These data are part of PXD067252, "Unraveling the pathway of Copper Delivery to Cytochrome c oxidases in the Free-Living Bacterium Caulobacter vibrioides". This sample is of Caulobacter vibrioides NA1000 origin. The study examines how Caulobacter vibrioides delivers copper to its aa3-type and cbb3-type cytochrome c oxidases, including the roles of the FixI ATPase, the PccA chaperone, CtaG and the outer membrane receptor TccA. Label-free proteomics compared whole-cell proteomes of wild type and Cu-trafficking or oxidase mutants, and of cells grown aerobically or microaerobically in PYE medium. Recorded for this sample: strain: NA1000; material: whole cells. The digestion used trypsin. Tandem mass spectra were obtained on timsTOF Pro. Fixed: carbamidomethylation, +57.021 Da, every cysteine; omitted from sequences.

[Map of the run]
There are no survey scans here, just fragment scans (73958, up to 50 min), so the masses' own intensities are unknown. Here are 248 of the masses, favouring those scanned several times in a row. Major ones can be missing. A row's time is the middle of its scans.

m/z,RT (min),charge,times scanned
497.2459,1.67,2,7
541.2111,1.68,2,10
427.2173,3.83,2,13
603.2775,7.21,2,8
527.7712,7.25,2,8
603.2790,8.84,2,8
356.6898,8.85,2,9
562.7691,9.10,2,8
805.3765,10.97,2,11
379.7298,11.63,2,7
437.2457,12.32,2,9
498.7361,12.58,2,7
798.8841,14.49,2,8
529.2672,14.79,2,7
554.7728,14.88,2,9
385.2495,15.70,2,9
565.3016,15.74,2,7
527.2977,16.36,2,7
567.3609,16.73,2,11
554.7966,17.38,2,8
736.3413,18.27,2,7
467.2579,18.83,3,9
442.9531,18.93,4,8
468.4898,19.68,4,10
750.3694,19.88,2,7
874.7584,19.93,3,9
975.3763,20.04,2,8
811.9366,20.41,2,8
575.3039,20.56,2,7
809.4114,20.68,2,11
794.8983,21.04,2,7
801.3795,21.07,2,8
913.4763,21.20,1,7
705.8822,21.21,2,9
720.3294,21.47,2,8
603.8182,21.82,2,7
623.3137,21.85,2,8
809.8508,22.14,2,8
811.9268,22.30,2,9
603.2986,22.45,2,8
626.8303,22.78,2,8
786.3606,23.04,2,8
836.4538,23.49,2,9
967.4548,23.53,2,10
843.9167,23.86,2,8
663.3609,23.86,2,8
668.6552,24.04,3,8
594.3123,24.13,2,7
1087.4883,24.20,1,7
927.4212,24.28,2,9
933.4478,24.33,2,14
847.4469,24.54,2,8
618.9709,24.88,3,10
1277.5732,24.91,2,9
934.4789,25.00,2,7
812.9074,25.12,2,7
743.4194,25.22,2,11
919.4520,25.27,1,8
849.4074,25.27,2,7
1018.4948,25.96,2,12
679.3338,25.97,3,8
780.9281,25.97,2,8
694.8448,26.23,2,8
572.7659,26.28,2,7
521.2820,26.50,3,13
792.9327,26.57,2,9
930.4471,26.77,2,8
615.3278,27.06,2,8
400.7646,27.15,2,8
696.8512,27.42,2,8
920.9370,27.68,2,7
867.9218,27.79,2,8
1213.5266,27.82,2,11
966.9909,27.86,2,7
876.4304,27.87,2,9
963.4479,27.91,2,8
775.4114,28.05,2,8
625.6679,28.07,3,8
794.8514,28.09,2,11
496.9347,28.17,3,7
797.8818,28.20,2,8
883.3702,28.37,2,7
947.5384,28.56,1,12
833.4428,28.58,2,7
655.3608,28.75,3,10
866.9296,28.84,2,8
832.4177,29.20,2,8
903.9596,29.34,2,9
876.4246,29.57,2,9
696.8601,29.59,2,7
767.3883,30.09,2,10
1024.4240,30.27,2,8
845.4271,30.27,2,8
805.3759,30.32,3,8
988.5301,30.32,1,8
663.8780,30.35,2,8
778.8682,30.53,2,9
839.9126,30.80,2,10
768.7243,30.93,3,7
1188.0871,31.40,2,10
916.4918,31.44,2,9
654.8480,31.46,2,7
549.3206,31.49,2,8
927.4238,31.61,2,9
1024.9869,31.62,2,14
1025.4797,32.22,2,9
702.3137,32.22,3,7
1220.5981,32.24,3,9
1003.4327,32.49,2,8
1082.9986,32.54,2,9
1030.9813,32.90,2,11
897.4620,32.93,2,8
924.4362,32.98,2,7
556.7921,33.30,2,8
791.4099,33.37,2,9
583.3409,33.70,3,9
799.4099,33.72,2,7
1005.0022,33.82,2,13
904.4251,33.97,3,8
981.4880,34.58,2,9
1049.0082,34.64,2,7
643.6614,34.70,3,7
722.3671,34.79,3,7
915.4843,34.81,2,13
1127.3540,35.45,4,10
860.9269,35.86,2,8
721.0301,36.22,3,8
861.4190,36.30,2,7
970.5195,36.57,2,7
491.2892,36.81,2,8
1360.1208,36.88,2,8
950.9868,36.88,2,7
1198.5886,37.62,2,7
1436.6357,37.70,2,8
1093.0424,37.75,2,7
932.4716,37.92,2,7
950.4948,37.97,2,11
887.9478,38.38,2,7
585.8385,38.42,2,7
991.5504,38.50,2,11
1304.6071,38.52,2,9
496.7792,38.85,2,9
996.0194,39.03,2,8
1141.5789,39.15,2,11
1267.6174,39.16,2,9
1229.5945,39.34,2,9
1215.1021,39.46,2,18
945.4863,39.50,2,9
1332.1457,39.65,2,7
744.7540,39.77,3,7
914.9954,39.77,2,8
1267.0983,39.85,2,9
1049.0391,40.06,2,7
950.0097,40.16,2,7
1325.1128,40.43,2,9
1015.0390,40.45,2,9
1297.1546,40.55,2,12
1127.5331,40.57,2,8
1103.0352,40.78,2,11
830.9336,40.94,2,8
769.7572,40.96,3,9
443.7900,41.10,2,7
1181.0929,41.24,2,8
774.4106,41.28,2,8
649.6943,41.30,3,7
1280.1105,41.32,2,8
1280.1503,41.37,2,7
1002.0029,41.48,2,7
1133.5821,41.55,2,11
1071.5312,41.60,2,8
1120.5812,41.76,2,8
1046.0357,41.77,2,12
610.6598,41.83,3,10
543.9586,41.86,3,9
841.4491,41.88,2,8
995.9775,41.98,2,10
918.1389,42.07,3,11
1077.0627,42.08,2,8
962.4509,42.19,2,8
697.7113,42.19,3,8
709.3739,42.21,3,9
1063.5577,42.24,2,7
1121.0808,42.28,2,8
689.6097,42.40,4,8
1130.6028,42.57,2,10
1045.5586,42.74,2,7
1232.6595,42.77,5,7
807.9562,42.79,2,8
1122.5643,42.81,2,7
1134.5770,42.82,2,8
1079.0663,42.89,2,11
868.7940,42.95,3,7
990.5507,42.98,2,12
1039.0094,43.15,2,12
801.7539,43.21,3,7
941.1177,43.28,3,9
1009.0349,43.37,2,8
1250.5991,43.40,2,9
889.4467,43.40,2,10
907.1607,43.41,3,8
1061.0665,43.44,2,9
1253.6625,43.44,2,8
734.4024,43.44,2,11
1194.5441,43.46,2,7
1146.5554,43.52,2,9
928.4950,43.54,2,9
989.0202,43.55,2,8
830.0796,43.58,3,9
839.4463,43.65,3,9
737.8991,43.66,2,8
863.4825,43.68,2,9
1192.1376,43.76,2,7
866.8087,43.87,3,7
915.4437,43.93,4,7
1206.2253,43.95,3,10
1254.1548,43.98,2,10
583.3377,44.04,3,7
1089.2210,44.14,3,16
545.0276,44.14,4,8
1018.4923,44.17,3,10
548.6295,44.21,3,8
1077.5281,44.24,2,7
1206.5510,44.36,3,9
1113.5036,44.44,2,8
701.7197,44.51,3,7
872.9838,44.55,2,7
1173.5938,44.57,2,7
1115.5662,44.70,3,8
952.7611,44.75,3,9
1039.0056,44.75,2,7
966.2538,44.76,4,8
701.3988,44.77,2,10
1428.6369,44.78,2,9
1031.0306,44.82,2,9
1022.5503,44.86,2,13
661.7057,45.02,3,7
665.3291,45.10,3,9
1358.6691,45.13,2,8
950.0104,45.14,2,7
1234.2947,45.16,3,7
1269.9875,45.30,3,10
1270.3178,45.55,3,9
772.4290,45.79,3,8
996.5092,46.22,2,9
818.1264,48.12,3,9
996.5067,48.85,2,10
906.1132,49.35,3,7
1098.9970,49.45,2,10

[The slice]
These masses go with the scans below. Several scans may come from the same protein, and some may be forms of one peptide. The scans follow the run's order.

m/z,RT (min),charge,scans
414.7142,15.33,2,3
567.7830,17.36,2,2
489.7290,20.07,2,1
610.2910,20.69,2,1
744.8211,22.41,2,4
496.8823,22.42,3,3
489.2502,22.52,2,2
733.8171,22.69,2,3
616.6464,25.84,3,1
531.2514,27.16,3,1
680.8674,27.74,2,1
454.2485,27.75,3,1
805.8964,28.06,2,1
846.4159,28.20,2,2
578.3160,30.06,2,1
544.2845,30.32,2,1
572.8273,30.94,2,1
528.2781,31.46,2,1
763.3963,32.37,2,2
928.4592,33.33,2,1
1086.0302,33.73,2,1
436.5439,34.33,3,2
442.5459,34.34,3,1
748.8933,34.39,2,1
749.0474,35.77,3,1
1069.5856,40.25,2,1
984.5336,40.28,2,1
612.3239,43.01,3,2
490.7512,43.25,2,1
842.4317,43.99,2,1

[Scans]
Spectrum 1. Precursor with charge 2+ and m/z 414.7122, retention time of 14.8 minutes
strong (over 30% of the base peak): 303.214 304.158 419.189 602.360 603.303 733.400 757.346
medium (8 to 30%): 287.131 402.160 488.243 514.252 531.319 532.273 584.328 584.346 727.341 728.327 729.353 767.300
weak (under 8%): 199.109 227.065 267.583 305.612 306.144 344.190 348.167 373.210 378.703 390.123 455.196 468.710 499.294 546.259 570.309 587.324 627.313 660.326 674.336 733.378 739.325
Fragment annotation: [(602.360, "y5"), (584.346, "y5-H2O"), (227.065, "b2")]
Proposed peptide: (pyro)-QDNISLR
Estimated probability: 60%
Could also be: something unlisted - 40%
Protein: TonB-dependent receptor (CCNA_01859, A0A0H3C8C8), if the peptide is right

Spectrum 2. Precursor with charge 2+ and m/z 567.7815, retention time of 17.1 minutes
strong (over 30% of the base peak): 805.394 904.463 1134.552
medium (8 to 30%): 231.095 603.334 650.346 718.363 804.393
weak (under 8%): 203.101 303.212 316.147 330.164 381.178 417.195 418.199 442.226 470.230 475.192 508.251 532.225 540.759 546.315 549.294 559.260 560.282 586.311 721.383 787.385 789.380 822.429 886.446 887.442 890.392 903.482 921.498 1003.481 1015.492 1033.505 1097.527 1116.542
Fragment annotation: [(1134.552, "parent"), (805.394, "y7"), (904.463, "y8"), (603.334, "y5"), (718.363, "y6"), (231.095, "b2"), (1033.505, "y9"), (203.101, "a2"), (330.164, "b3"), (546.315, "y4"), (508.251, "y9-H2O++"), (887.442, "y8-NH3"), (787.385, "y7-H2O"), (586.311, "y5-NH3"), (417.195, "b4"), (303.212, "y2"), (886.446, "y8-H2O"), (1015.492, "y9-H2O"), (532.225, "b5"), (559.260, "parent-NH3++")]
Proposed peptide: TEVSDGGWKR
Estimated probability: 99%
Protein: NAD(+) diphosphatase (CCNA_00267, A0A0H3C5J2)

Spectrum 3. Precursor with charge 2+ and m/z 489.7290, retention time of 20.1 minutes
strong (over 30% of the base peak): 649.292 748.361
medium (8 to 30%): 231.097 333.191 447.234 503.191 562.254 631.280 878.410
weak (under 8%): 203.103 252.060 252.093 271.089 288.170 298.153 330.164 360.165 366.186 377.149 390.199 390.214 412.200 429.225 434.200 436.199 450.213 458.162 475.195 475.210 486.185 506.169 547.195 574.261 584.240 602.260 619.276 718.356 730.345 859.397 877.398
Against scan 2, the neutral mass is about 156.11 Da lighter. Recurring here: scan 2's b2 and b3. Shifted by that mass: that scan's y4 to 390.214 (y3 here), y5 to 447.234 (y4 here), y6 to 562.254 (y5 here), y7 to 649.292 (y6 here), y8 to 748.361 (y7 here).
Fragment annotation: [(748.361, "y7"), (649.292, "y6"), (447.234, "y4"), (631.280, "y6-H2O"), (333.191, "y2"), (231.097, "b2"), (562.254, "y5"), (877.398, "y8"), (730.345, "y7-H2O"), (390.214, "y3"), (203.103, "a2"), (859.397, "y8-H2O"), (330.164, "b3"), (429.225, "y4-H2O")]
Proposed peptide: TEVSDGGWK
Estimated probability: 99%
Protein: NAD(+) diphosphatase (CCNA_00267, A0A0H3C5J2)

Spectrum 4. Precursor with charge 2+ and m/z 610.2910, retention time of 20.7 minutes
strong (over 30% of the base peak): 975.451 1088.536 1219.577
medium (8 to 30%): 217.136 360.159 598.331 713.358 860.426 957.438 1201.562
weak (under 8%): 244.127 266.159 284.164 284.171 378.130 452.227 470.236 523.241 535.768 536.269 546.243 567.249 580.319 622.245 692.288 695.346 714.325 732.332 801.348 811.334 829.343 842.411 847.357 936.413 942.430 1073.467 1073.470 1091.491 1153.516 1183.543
Fragment annotation: [(1219.577, "parent"), (975.451, "y8"), (1088.536, "y9"), (598.331, "y5"), (860.426, "y7"), (957.438, "y8-H2O"), (713.358, "y6"), (360.159, "b3"), (217.136, "a2"), (936.413, "b8"), (470.236, "y4"), (244.127, "internal DK"), (695.346, "y6-H2O"), (284.171, "y2"), (842.411, "y7-H2O"), (1073.470, "b9"), (580.319, "y5-H2O"), (732.332, "b6-H2O"), (266.159, "y2-H2O"), (378.130, "internal DFD"), (452.227, "y4-H2O"), (536.269, "y9-H2O++ iso1"), (535.768, "y9-H2O++")]
Proposed peptide: MLDFDKGEHK
Estimated probability: 99%
Protein: Glutathione S-transferase (CCNA_01602, A0A0H3C8D0)

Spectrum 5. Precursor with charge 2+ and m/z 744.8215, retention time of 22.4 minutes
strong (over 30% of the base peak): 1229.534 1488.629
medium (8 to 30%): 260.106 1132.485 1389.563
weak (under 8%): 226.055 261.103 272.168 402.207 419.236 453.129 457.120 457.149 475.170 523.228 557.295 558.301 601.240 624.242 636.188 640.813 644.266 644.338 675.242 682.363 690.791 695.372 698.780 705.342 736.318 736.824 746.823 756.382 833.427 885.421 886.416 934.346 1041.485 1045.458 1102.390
Fragment annotation: [(1229.534, "y10"), (1488.629, "parent"), (1132.485, "y9"), (260.106, "b2"), (1389.563, "y11"), (419.236, "y3"), (756.382, "y6"), (272.168, "y2"), (523.228, "y8++"), (885.421, "y7"), (1045.458, "y8"), (402.207, "y3-NH3")]
Proposed peptide: VCPSCEAEHFPR
Estimated probability: 99%
Protein: NAD(+) diphosphatase (CCNA_00267, A0A0H3C5J2)

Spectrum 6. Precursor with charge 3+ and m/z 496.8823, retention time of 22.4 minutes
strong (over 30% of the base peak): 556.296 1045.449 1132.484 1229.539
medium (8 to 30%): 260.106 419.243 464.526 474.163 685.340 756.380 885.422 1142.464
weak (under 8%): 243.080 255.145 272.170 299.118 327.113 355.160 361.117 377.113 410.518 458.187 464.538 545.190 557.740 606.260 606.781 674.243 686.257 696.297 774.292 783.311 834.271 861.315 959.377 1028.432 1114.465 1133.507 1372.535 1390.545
Same neutral mass as scan 5, at another charge and at about the same time. Shared peaks include that scan's b2, y2, y3, y6, y7, y8, y9 and y10.
Fragment annotation: [(1229.539, "y10"), (1132.484, "y9"), (1045.449, "y8"), (556.296, "y4"), (756.380, "y6"), (419.243, "y3"), (885.422, "y7"), (685.340, "y5"), (260.106, "b2"), (474.163, "internal PSCE"), (674.243, "internal PSCEAE"), (1114.465, "y9-H2O"), (272.170, "y2"), (1028.432, "y8-NH3"), (557.740, "y9-H2O++"), (255.145, "y2-NH3"), (361.117, "internal CEA"), (410.518, "y10+++"), (606.260, "y10-H2O++"), (1372.535, "y11-NH3"), (377.113, "internal SCE")]
Proposed peptide: VCPSCEAEHFPR
Estimated probability: 99%
Protein: NAD(+) diphosphatase (CCNA_00267, A0A0H3C5J2)

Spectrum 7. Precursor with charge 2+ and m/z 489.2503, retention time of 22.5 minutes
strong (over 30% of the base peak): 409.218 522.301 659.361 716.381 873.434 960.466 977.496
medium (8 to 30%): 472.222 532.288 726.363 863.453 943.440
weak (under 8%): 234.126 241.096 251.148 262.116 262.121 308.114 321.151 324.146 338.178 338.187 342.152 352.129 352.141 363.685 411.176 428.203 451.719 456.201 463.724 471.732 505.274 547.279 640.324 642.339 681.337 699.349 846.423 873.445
Fragment annotation: [(716.381, "y6"), (522.301, "y4"), (659.361, "y5"), (409.218, "y3"), (977.496, "parent"), (863.453, "y7"), (262.116, "b2"), (642.339, "y5-NH3"), (428.203, "a4"), (338.178, "y2"), (640.324, "b6"), (456.201, "b4"), (699.349, "y6-NH3"), (846.423, "y7-NH3"), (234.126, "a2"), (321.151, "y2-NH3"), (505.274, "y4-NH3"), (251.148, "internal HL")]
Proposed peptide: NFGHLAYR
Estimated probability: 99%
Protein: Lactoylglutathione lyase (CCNA_01375, A0A0H3C7Y0)

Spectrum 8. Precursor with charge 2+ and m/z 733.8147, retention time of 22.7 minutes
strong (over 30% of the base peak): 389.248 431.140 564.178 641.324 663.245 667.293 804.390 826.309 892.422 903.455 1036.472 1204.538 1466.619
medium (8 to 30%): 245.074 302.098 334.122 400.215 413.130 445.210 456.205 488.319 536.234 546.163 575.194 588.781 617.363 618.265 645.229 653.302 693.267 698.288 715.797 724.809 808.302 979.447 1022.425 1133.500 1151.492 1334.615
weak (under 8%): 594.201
Fragment annotation: [(431.140, "b4"), (1036.472, "y9"), (389.248, "y3"), (892.422, "y7"), (413.130, "b4-H2O"), (724.809, "parent-H2O++"), (979.447, "y8"), (488.319, "y4"), (302.098, "internal EDG"), (1151.492, "y10"), (617.363, "y5"), (1133.500, "y10-H2O"), (698.288, "y12++"), (575.194, "b6")]
Proposed peptide: ADEDGSCDEVTLR
Estimated probability: 90%
Protein: Methyltransferase (CCNA_02002, A0A0H3CAV7)
Probably mixed in: GKDSGPVYVNDAED (2+, m/z 733.32): y3 334.122, b7 641.324, b8 804.390, b9 903.455

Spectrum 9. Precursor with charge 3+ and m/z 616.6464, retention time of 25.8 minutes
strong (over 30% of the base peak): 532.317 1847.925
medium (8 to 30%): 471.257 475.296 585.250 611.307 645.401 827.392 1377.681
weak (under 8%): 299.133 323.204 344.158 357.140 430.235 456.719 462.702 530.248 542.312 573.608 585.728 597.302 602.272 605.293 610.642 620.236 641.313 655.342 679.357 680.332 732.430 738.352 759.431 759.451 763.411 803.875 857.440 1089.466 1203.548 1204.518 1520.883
Fragment annotation: [(1847.925, "parent"), (532.317, "y5"), (1377.681, "y13"), (471.257, "b4"), (827.392, "b8"), (475.296, "y4"), (645.401, "y6"), (857.440, "y8-NH3"), (610.642, "parent-H2O+++"), (655.342, "b6"), (357.140, "internal DPSG"), (803.875, "y15++"), (1089.466, "b10"), (323.204, "y6++"), (680.332, "y13-H2O++"), (602.272, "b11++"), (738.352, "y14-NH3++"), (759.451, "y7"), (1203.548, "b11"), (597.302, "y11++")]
Proposed peptide: KLNDPSGDFDNLGATKR
Estimated probability: 99%
Protein: TonB-dependent receptor (CCNA_01859, A0A0H3C8C8)

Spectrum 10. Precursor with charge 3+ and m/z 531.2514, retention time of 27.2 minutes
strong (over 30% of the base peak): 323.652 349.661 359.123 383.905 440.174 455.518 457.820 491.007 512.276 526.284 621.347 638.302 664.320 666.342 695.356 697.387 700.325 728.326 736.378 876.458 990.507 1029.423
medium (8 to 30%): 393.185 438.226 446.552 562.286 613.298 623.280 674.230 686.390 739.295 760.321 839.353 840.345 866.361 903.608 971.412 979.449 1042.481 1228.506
Fragment annotation: [(621.347, "b6"), (728.326, "y6"), (971.412, "y8"), (979.449, "b9"), (613.298, "y5"), (839.353, "y7-NH3")]
Proposed peptide: LDAHLADQDYM(ox)VGK
Estimated probability: 60%
Could also be: something unlisted - 40%
Protein: Glutathione S-transferase (CCNA_01602, A0A0H3C8D0), if the peptide is right

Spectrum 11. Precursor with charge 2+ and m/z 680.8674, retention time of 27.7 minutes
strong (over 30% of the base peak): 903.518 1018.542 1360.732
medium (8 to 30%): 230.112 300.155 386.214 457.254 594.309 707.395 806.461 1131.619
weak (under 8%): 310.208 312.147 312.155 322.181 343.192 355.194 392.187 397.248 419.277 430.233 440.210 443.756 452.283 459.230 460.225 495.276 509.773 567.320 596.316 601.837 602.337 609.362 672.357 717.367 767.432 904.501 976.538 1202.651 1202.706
Fragment annotation: [(1360.732, "parent"), (903.518, "y8"), (1018.542, "y9"), (457.254, "y4"), (300.155, "internal ALD"), (594.309, "y5"), (707.395, "y6"), (806.461, "y7"), (386.214, "y3"), (230.112, "b3"), (1131.619, "y10"), (672.357, "parent-NH3++"), (904.501, "b9"), (602.337, "y11++ iso1"), (343.192, "b4"), (509.773, "y9++"), (601.837, "y11++"), (440.210, "b5-H2O"), (1202.651, "y11"), (312.155, "internal DPV"), (443.756, "y8-NH3++"), (767.432, "b8")]
Proposed peptide: SAALDPVIHAPNR
Estimated probability: 99%
Protein: MarR-family transcriptional regulator (CCNA_03498, A0A0H3CBR3)

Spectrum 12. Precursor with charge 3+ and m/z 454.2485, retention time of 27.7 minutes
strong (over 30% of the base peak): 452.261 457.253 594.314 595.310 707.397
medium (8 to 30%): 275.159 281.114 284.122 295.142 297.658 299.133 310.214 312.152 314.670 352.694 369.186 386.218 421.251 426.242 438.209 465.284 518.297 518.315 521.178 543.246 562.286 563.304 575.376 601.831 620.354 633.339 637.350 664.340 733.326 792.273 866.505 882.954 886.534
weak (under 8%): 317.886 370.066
Same neutral mass as scan 11, at another charge and at about the same time. Shared peaks include scan 11's y3, y4, y5, y6 and y11++.
Fragment annotation: [(457.253, "y4"), (594.314, "y5"), (452.261, "y8++"), (707.397, "y6"), (601.831, "y11++"), (386.218, "y3"), (637.350, "y12++"), (310.214, "internal PVI"), (297.658, "y5++"), (369.186, "y3-NH3")]
Proposed peptide: SAALDPVIHAPNR
Estimated probability: 99%
Protein: MarR-family transcriptional regulator (CCNA_03498, A0A0H3CBR3)

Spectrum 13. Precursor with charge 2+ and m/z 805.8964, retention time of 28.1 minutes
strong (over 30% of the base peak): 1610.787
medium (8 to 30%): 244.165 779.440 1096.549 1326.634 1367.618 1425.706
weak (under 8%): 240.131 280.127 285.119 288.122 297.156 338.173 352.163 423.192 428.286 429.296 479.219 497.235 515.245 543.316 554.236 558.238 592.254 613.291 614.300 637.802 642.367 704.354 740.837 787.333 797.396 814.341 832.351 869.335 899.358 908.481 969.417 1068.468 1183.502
Fragment annotation: [(1610.787, "parent"), (1425.706, "y13"), (1326.634, "y12"), (1096.549, "y10"), (779.440, "y7"), (244.165, "y2"), (1367.618, "b13"), (1183.502, "b11"), (908.481, "y8"), (969.417, "b9"), (428.286, "y4"), (543.316, "y5"), (515.245, "b5"), (832.351, "b8"), (352.163, "internal HVD"), (814.341, "b8-H2O"), (1068.468, "b10"), (497.235, "b5-H2O"), (704.354, "y13-H2O++"), (613.291, "y11++"), (592.254, "b11++")]
Proposed peptide: GQVTEGMEHVDALPK
Estimated probability: 99%
Protein: Peptidyl-prolyl cis-trans isomerase (CCNA_01655, A0A0H3C7Y1)

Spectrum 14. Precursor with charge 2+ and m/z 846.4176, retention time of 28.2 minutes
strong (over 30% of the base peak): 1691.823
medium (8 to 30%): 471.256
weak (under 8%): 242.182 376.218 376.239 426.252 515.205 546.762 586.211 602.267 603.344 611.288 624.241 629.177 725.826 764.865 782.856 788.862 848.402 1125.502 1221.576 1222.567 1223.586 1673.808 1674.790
Compared with scan 9, the neutral mass is about 156.10 Da lighter. Shared peaks include scan 9's b4 and b11++. Shifted by that mass, divided by the ion's charge: scan 9's y5 to 376.218 (y4 here), y7 to 603.344 (y6 here), y13 to 1221.576 (y12 here), y15++ to 725.826 (y14++ here).
Fragment annotation: [(1691.823, "parent"), (471.256, "b4"), (603.344, "y6"), (1221.576, "y12"), (602.267, "b11++"), (242.182, "b2"), (725.826, "y14++"), (848.402, "y8-NH3"), (376.218, "y4"), (611.288, "y12++")]
Proposed peptide: KLNDPSGDFDNLGATK
Estimated probability: 90%
Protein: TonB-dependent receptor (CCNA_01859, A0A0H3C8C8)

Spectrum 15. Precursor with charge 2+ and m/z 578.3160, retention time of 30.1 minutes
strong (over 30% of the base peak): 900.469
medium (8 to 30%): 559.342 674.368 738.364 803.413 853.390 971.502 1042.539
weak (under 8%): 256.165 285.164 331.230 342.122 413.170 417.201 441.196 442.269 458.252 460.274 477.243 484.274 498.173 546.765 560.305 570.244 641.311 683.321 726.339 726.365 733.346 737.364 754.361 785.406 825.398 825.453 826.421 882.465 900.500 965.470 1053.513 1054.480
Fragment annotation: [(900.469, "y8"), (971.502, "y9"), (559.342, "y5"), (803.413, "y7"), (674.368, "y6"), (1042.539, "y10"), (460.274, "y4"), (683.321, "internal PEDVEL"), (441.196, "internal PEDV"), (331.230, "y3"), (256.165, "b3"), (477.243, "y9-H2O++"), (442.269, "y4-H2O"), (882.465, "y8-H2O"), (825.398, "b8"), (785.406, "y7-H2O")]
Proposed peptide: LAAPEDVELAK
Estimated probability: 99%
Protein: Lactoylglutathione lyase (CCNA_01375, A0A0H3C7Y0)

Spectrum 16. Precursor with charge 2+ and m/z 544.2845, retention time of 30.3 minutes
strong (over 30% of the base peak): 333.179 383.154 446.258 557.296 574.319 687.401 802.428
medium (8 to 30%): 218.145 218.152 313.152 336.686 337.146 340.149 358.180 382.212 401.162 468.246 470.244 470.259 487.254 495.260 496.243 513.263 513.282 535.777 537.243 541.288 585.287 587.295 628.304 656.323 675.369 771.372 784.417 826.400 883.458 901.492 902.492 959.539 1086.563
Fragment annotation: [(802.428, "y7"), (574.319, "y5"), (383.154, "b4-H2O"), (446.258, "y4"), (687.401, "y6"), (557.296, "y5-NH3"), (333.179, "y3"), (496.243, "b5-H2O"), (401.162, "b4"), (218.152, "y2"), (535.777, "parent-NH3++"), (470.259, "internal DLQI"), (784.417, "y7-H2O"), (902.492, "y8 iso1"), (901.492, "y8")]
Proposed peptide: EGVDLQIDAK
Estimated probability: 99%
Protein: TonB-dependent receptor (CCNA_01859, A0A0H3C8C8)

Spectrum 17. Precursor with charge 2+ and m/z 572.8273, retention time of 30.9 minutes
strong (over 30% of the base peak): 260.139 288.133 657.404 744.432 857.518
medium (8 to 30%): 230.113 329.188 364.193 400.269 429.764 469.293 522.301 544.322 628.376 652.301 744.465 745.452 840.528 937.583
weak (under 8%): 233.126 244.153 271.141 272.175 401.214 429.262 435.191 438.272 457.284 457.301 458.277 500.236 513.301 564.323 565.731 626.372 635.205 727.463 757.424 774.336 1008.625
Fragment annotation: [(744.432, "y7"), (288.133, "b2"), (857.518, "y8"), (260.139, "a2"), (657.404, "y6"), (544.322, "y5"), (522.301, "y9++"), (329.188, "y3"), (401.214, "b3"), (564.323, "parent-NH3++"), (429.262, "y8++"), (513.301, "y9-H2O++"), (457.284, "y4")]
Proposed peptide: TWLSLSKPGR
Estimated probability: 99%
Protein: MarR-family transcriptional regulator (CCNA_03498, A0A0H3CBR3)

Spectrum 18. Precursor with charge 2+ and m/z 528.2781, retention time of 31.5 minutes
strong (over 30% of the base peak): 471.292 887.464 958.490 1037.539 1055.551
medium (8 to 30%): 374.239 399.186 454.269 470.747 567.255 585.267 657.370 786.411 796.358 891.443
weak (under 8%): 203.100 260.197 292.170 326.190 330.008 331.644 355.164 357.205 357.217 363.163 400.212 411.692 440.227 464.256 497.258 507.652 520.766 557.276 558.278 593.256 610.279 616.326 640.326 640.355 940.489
Fragment annotation: [(1055.551, "parent"), (471.292, "y4"), (887.464, "y7"), (958.490, "y8"), (786.411, "y6"), (657.370, "y5"), (399.186, "b4"), (374.239, "y3"), (470.747, "y8-H2O++"), (454.269, "y4-NH3"), (891.443, "b8-H2O"), (585.267, "b5"), (796.358, "b7"), (567.255, "b5-H2O"), (357.217, "y3-NH3"), (260.197, "y2"), (940.489, "y8-H2O")]
Proposed peptide: PATEWPNLK
Estimated probability: 99%
Protein: Glutathione S-transferase (CCNA_01602, A0A0H3C8D0)

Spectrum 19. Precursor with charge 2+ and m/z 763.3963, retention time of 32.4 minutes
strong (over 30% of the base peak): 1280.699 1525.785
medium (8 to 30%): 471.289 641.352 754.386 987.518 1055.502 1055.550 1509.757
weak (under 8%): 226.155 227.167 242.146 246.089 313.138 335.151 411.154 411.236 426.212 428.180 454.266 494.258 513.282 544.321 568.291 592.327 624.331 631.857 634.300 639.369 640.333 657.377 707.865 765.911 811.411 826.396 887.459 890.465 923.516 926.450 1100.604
Against scan 18, this peptide measures about 470.24 Da heavier. Recurring here: scan 18's y4, y5 and y7. Shifted by that mass: scan 18's b5 to 1055.502 (b9 here).
Fragment annotation: [(1525.785, "parent"), (1280.699, "y11"), (1055.550, "y9"), (1055.502, "b9"), (754.386, "parent-H2O++"), (471.289, "y4"), (657.377, "y5"), (887.459, "y7"), (246.089, "b2"), (568.291, "b5"), (592.327, "y10++"), (624.331, "internal PKPATE"), (426.212, "b8-H2O++"), (640.333, "y5-NH3"), (454.266, "y4-NH3"), (631.857, "y11-H2O++")]
Proposed peptide: NMPKPATEWPNLK
Estimated probability: 99%
Protein: Glutathione S-transferase (CCNA_01602, A0A0H3C8D0)

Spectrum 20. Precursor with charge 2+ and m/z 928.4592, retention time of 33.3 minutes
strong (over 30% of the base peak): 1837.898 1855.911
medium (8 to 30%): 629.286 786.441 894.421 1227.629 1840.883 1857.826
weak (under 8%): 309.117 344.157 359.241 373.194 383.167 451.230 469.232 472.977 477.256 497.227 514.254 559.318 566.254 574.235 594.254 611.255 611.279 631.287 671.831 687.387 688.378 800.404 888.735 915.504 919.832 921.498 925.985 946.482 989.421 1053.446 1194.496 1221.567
Fragment annotation: -
Proposed peptide: none found

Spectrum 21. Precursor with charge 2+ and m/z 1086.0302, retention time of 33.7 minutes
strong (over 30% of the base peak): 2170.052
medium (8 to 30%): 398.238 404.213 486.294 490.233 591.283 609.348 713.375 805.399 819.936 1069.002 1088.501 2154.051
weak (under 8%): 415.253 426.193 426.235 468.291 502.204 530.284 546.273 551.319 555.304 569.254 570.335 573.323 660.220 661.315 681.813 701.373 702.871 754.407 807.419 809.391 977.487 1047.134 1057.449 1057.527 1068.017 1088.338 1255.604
Fragment annotation: [(591.283, "y5"), (486.294, "b5"), (713.375, "b8-H2O"), (490.233, "y4"), (573.323, "b6"), (415.253, "b4"), (1255.604, "y11"), (1057.527, "b12-NH3"), (555.304, "b6-H2O")]
Proposed peptide: LTLSASASGQSAYELTTSNNR
Estimated probability: 90%
Protein: TonB-dependent receptor (CCNA_01859, A0A0H3C8C8)

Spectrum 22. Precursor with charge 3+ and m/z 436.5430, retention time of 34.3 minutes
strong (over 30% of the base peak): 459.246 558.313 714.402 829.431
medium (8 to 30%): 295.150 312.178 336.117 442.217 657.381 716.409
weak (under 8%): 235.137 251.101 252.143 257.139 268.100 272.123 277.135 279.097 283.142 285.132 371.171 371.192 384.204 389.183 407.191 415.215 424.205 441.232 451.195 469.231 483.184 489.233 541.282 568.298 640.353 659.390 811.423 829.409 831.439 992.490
Fragment annotation: [(558.313, "y4"), (459.246, "y3"), (714.402, "y6"), (829.431, "y7"), (312.178, "y2"), (442.217, "y3-NH3"), (295.150, "y2-NH3"), (657.381, "y5"), (336.117, "internal YDG"), (279.097, "internal YD"), (272.123, "internal DGV"), (992.490, "y8"), (371.192, "internal DGVV"), (285.132, "internal FH"), (811.423, "y7-H2O"), (251.101, "internal YD-CO"), (415.215, "y7++"), (384.204, "internal VFH"), (640.353, "y5-NH3"), (257.139, "internal FH-CO"), (541.282, "y4-NH3"), (441.232, "y3-H2O"), (483.184, "internal GFYD")]
Proposed peptide: (pyro)-EGFYDGVVFHR
Estimated probability: 75%
Could also be: something unlisted - 25%
Protein: Peptidyl-prolyl cis-trans isomerase (CCNA_01655, A0A0H3C7Y1), if the peptide is right

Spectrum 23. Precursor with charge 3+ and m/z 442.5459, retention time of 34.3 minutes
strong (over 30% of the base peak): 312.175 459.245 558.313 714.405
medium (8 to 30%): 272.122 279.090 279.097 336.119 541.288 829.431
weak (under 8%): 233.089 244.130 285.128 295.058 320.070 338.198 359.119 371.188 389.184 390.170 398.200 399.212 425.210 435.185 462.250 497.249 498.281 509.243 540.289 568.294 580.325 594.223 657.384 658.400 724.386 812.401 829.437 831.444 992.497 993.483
Fragment annotation: [(558.313, "y4"), (459.245, "y3"), (714.405, "y6"), (312.175, "y2"), (829.431, "y7"), (336.119, "internal YDG"), (279.097, "internal YD"), (541.288, "y4-NH3"), (272.122, "internal DGV"), (992.497, "y8"), (657.384, "y5"), (812.401, "y7-NH3"), (435.185, "internal YDGV"), (594.223, "b5-H2O")]
Proposed peptide: EGFYDGVVFHR
Estimated probability: 99%
Protein: Peptidyl-prolyl cis-trans isomerase (CCNA_01655, A0A0H3C7Y1)

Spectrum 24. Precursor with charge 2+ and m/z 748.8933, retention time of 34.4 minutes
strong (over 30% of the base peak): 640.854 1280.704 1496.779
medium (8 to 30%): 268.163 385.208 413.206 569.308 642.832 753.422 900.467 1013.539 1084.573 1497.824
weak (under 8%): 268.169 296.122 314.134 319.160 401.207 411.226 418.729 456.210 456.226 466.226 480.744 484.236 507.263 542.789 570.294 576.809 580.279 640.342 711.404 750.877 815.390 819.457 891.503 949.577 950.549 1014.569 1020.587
Fragment annotation: [(1280.704, "y12"), (640.854, "y12++"), (1496.779, "parent"), (1013.539, "y9"), (1084.573, "y10"), (900.467, "y8"), (753.422, "y7"), (413.206, "b4"), (385.208, "a4"), (268.163, "internal PVA"), (569.308, "y5"), (1020.587, "y10-CH4SO"), (456.226, "y4"), (640.342, "y6"), (314.134, "b3"), (319.160, "y3"), (466.226, "b5-H2O"), (542.789, "y10++"), (484.236, "b5"), (296.122, "b3-H2O")]
Proposed peptide: TDPVAIM(ox)LAIHDGK
Estimated probability: 99%
Protein: NAD(+) diphosphatase (CCNA_00267, A0A0H3C5J2)

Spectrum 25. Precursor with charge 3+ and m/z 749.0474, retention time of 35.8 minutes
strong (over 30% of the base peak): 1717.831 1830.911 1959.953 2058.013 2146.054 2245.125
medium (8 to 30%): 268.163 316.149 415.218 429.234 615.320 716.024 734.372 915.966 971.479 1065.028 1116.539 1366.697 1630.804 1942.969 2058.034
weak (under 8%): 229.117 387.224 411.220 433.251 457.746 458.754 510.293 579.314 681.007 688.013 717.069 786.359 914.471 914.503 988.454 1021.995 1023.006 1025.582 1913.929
Fragment annotation: [(1959.953, "y17"), (2146.054, "y19"), (1717.831, "y15"), (2245.125, "parent"), (1830.911, "y16"), (915.966, "y16++"), (268.163, "b3-H2O"), (415.218, "b4"), (615.320, "y11++"), (734.372, "y13++"), (316.149, "internal SVE"), (1366.697, "y12"), (1116.539, "y10"), (1630.804, "y14"), (716.024, "y19+++"), (1065.028, "y19-NH3++"), (971.479, "y17-H2O++"), (429.234, "y7++"), (387.224, "a4"), (1913.929, "b17"), (510.293, "b5-H2O"), (229.117, "internal VE"), (457.746, "y8++"), (914.471, "y8")]
Proposed peptide: VSVELSYTHLSN(deam)GQIFHQGK
Estimated probability: 95%
Protein: Lipid A 3-O-deacylase PagL (CCNA_03202, A0A0H3CBQ1)

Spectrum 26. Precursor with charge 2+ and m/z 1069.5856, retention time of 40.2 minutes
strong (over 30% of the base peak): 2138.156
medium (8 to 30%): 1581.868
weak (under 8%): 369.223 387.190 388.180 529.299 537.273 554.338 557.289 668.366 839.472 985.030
Fragment annotation: [(2138.156, "parent"), (1581.868, "y15"), (369.223, "y3"), (554.338, "y5"), (839.472, "y8"), (557.289, "b6"), (529.299, "a6")]
Proposed peptide: AVLSADPALLNSFAVDGKPPR
Estimated probability: 60%
Could also be: something unlisted - 40%
Protein: Pyridoxamine 5'-phosphate oxidase family protein (CCNA_02660, A0A0H3CAB9), if the peptide is right

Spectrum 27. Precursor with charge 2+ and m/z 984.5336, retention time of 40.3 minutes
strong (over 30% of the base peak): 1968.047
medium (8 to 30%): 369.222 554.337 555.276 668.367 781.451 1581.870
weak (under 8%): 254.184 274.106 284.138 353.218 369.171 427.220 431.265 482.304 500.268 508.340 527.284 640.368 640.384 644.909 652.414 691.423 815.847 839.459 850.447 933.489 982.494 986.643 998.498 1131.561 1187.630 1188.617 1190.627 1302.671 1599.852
Fragment annotation: [(1968.047, "parent"), (668.367, "b7"), (1581.870, "y15"), (555.276, "b6"), (781.451, "b8"), (554.337, "y5"), (369.222, "y3"), (369.171, "b4-H2O"), (640.368, "a7"), (1599.852, "b16"), (839.459, "y8"), (1187.630, "y11"), (527.284, "a6")]
Proposed peptide: LSADPALLNSFAVDGKPPR
Estimated probability: 85%
Could also be: something unlisted - 15%
Protein: Pyridoxamine 5'-phosphate oxidase family protein (CCNA_02660, A0A0H3CAB9)

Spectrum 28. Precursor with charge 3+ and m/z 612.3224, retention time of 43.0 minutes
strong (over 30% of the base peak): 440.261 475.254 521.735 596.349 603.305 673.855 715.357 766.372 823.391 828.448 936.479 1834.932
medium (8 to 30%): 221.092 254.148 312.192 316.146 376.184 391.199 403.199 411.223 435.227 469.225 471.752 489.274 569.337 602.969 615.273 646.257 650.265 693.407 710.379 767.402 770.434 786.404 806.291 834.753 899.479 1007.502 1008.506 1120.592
Fragment annotation: [(828.448, "b7"), (823.391, "y7"), (766.372, "y6"), (936.479, "y8"), (673.855, "y12++"), (475.254, "y4"), (715.357, "b6"), (603.305, "y5"), (489.274, "b4"), (411.223, "internal PELA"), (376.184, "y3"), (221.092, "internal GY"), (1008.506, "y9 iso1"), (899.479, "b8"), (1007.502, "y9"), (1120.592, "y10"), (403.199, "y7-H2O++"), (469.225, "internal EPEL"), (391.199, "internal YQV")]
Proposed peptide: VLFEPELALGYQVNDK
Estimated probability: 99%
Protein: Lipid A 3-O-deacylase PagL (CCNA_03202, A0A0H3CBQ1)

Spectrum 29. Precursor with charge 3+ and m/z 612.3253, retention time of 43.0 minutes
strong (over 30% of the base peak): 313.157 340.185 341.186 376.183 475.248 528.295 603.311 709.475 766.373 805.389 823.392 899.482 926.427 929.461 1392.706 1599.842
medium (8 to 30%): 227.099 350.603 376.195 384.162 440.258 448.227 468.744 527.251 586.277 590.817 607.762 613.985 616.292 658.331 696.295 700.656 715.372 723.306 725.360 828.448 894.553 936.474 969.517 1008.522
The same precursor as scan 28 and at about the same time. Recurring here: scan 28's b7, b8, y3, y4, y5, y6, y7 and y8.
Fragment annotation: [(823.392, "y7"), (766.373, "y6"), (376.183, "y3"), (475.248, "y4"), (603.311, "y5"), (899.482, "b8"), (340.185, "internal PEL"), (805.389, "y7-H2O"), (828.448, "b7"), (715.372, "b6"), (586.277, "y5-NH3"), (468.744, "y8++"), (936.474, "y8")]
Proposed peptide: VLFEPELALGYQVNDK
Estimated probability: 99%
Protein: Lipid A 3-O-deacylase PagL (CCNA_03202, A0A0H3CBQ1)

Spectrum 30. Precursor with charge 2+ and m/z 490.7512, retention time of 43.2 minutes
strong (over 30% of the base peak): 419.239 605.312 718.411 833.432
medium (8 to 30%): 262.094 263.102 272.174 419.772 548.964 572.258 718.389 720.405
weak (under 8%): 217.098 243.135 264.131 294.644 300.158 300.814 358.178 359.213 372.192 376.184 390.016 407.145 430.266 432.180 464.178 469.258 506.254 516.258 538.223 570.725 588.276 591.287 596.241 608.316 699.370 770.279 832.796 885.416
Fragment annotation: [(605.312, "y4"), (419.239, "y3"), (833.432, "y6"), (718.411, "y5"), (272.174, "y2"), (263.102, "b2"), (294.644, "y4-NH3++"), (358.178, "b3-H2O"), (376.184, "b3")]
Proposed peptide: FDLWFPR
Estimated probability: 99%
Protein: DUF2891 domain-containing protein (CCNA_01256, A0A0H3C6W9)

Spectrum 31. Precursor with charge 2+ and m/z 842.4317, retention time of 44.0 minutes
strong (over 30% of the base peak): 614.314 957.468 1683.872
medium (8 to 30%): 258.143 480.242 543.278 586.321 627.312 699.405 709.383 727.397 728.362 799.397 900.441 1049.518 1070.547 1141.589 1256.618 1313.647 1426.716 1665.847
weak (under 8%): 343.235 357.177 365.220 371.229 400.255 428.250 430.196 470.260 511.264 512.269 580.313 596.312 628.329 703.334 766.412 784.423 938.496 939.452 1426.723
Fragment annotation: [(957.468, "y9"), (614.314, "b7"), (1070.547, "y10"), (258.143, "b3"), (1313.647, "y13"), (727.397, "b8"), (543.278, "b6"), (1141.589, "y11"), (799.397, "y7"), (900.441, "y8"), (728.362, "y6"), (699.405, "a8"), (709.383, "b8-H2O"), (586.321, "a7"), (627.312, "y5"), (1256.618, "y12"), (480.242, "y4"), (766.412, "b9-H2O"), (938.496, "b11-H2O"), (371.229, "b4"), (343.235, "a4"), (1426.723, "y14"), (400.255, "a5"), (365.220, "y3"), (357.177, "internal LGDA"), (428.250, "b5"), (784.423, "b9"), (939.452, "y9-H2O")]
Proposed peptide: TGVLGDALGTATFDAFK
Estimated probability: 99%
Protein: Flagellar hook-associated protein FlgL (flgL, A0A0H3C873)

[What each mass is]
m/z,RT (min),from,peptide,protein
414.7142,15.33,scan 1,(pyro)-QDNISLR (uncertain),"TonB-dependent receptor (A0A0H3C8C8), if the peptide is right"
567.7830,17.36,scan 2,TEVSDGGWKR,NAD(+) diphosphatase (A0A0H3C5J2)
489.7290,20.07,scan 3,TEVSDGGWK,NAD(+) diphosphatase (A0A0H3C5J2)
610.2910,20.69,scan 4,MLDFDKGEHK,Glutathione S-transferase (A0A0H3C8D0)
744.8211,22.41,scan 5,VCPSCEAEHFPR,NAD(+) diphosphatase (A0A0H3C5J2)
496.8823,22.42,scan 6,VCPSCEAEHFPR,NAD(+) diphosphatase (A0A0H3C5J2)
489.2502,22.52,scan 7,NFGHLAYR,Lactoylglutathione lyase (A0A0H3C7Y0)
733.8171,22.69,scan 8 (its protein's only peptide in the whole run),ADEDGSCDEVTLR,Methyltransferase (A0A0H3CAV7) (rests on one peptide)
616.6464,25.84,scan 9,KLNDPSGDFDNLGATKR,TonB-dependent receptor (A0A0H3C8C8)
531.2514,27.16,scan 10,LDAHLADQDYM(ox)VGK (uncertain),"Glutathione S-transferase (A0A0H3C8D0), if the peptide is right"
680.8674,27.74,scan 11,SAALDPVIHAPNR,MarR-family transcriptional regulator (A0A0H3CBR3)
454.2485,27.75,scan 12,SAALDPVIHAPNR,MarR-family transcriptional regulator (A0A0H3CBR3)
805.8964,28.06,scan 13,GQVTEGMEHVDALPK,Peptidyl-prolyl cis-trans isomerase (A0A0H3C7Y1)
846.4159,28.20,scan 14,KLNDPSGDFDNLGATK,TonB-dependent receptor (A0A0H3C8C8)
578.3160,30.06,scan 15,LAAPEDVELAK,Lactoylglutathione lyase (A0A0H3C7Y0)
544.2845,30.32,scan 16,EGVDLQIDAK,TonB-dependent receptor (A0A0H3C8C8)
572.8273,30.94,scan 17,TWLSLSKPGR,MarR-family transcriptional regulator (A0A0H3CBR3)
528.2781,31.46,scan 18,PATEWPNLK,Glutathione S-transferase (A0A0H3C8D0)
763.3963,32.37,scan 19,NMPKPATEWPNLK,Glutathione S-transferase (A0A0H3C8D0)
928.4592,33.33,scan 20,unlabelled,-
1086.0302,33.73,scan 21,LTLSASASGQSAYELTTSNNR,TonB-dependent receptor (A0A0H3C8C8)
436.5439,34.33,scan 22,(pyro)-EGFYDGVVFHR (uncertain),"Peptidyl-prolyl cis-trans isomerase (A0A0H3C7Y1), if the peptide is right"
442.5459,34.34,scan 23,EGFYDGVVFHR,Peptidyl-prolyl cis-trans isomerase (A0A0H3C7Y1)
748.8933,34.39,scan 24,TDPVAIM(ox)LAIHDGK,NAD(+) diphosphatase (A0A0H3C5J2)
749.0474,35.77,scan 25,VSVELSYTHLSN(deam)GQIFHQGK,Lipid A 3-O-deacylase PagL (A0A0H3CBQ1)
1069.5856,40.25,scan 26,AVLSADPALLNSFAVDGKPPR (uncertain),"Pyridoxamine 5'-phosphate oxidase family protein (A0A0H3CAB9), if the peptide is right"
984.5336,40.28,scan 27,LSADPALLNSFAVDGKPPR,Pyridoxamine 5'-phosphate oxidase family protein (A0A0H3CAB9)
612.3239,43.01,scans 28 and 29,VLFEPELALGYQVNDK,Lipid A 3-O-deacylase PagL (A0A0H3CBQ1)
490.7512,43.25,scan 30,FDLWFPR,DUF2891 domain-containing protein (A0A0H3C6W9)
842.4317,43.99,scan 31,TGVLGDALGTATFDAFK,flgL

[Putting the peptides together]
- Scans 2, 3, 5, 6 and 24: 4 peptides of NAD(+) diphosphatase (CCNA_00267, A0A0H3C5J2). These scans cover residues 156-191 of its 313 residues.
- Scans 4, 18 and 19: 3 peptides of Glutathione S-transferase (CCNA_01602, A0A0H3C8D0). These scans cover residues 31-40 and 173-185 of its 212 residues. Scan 10 may belong here too.
- Scans 7 and 15: 2 peptides of Lactoylglutathione lyase (CCNA_01375, A0A0H3C7Y0). These scans cover residues 44-54 and 77-84 of its 145 residues.
- Scans 9, 14, 16 and 21: 4 peptides of TonB-dependent receptor (CCNA_01859, A0A0H3C8C8). These scans cover residues 515-541 and 594-614 of its 677 residues. Scan 1 may belong here too.
- Scans 11, 12 and 17: 2 peptides of MarR-family transcriptional regulator (CCNA_03498, A0A0H3CBR3). These scans cover residues 2-14 and 69-78 of its 98 residues.
- Scans 13 and 23: 2 peptides of Peptidyl-prolyl cis-trans isomerase (CCNA_01655, A0A0H3C7Y1). These scans cover residues 40-50 and 122-136 of its 155 residues. Scan 22 may belong here too.
- Scans 25, 28 and 29: 2 peptides of Lipid A 3-O-deacylase PagL (CCNA_03202, A0A0H3CBQ1). These scans cover residues 158-193 of its 208 residues.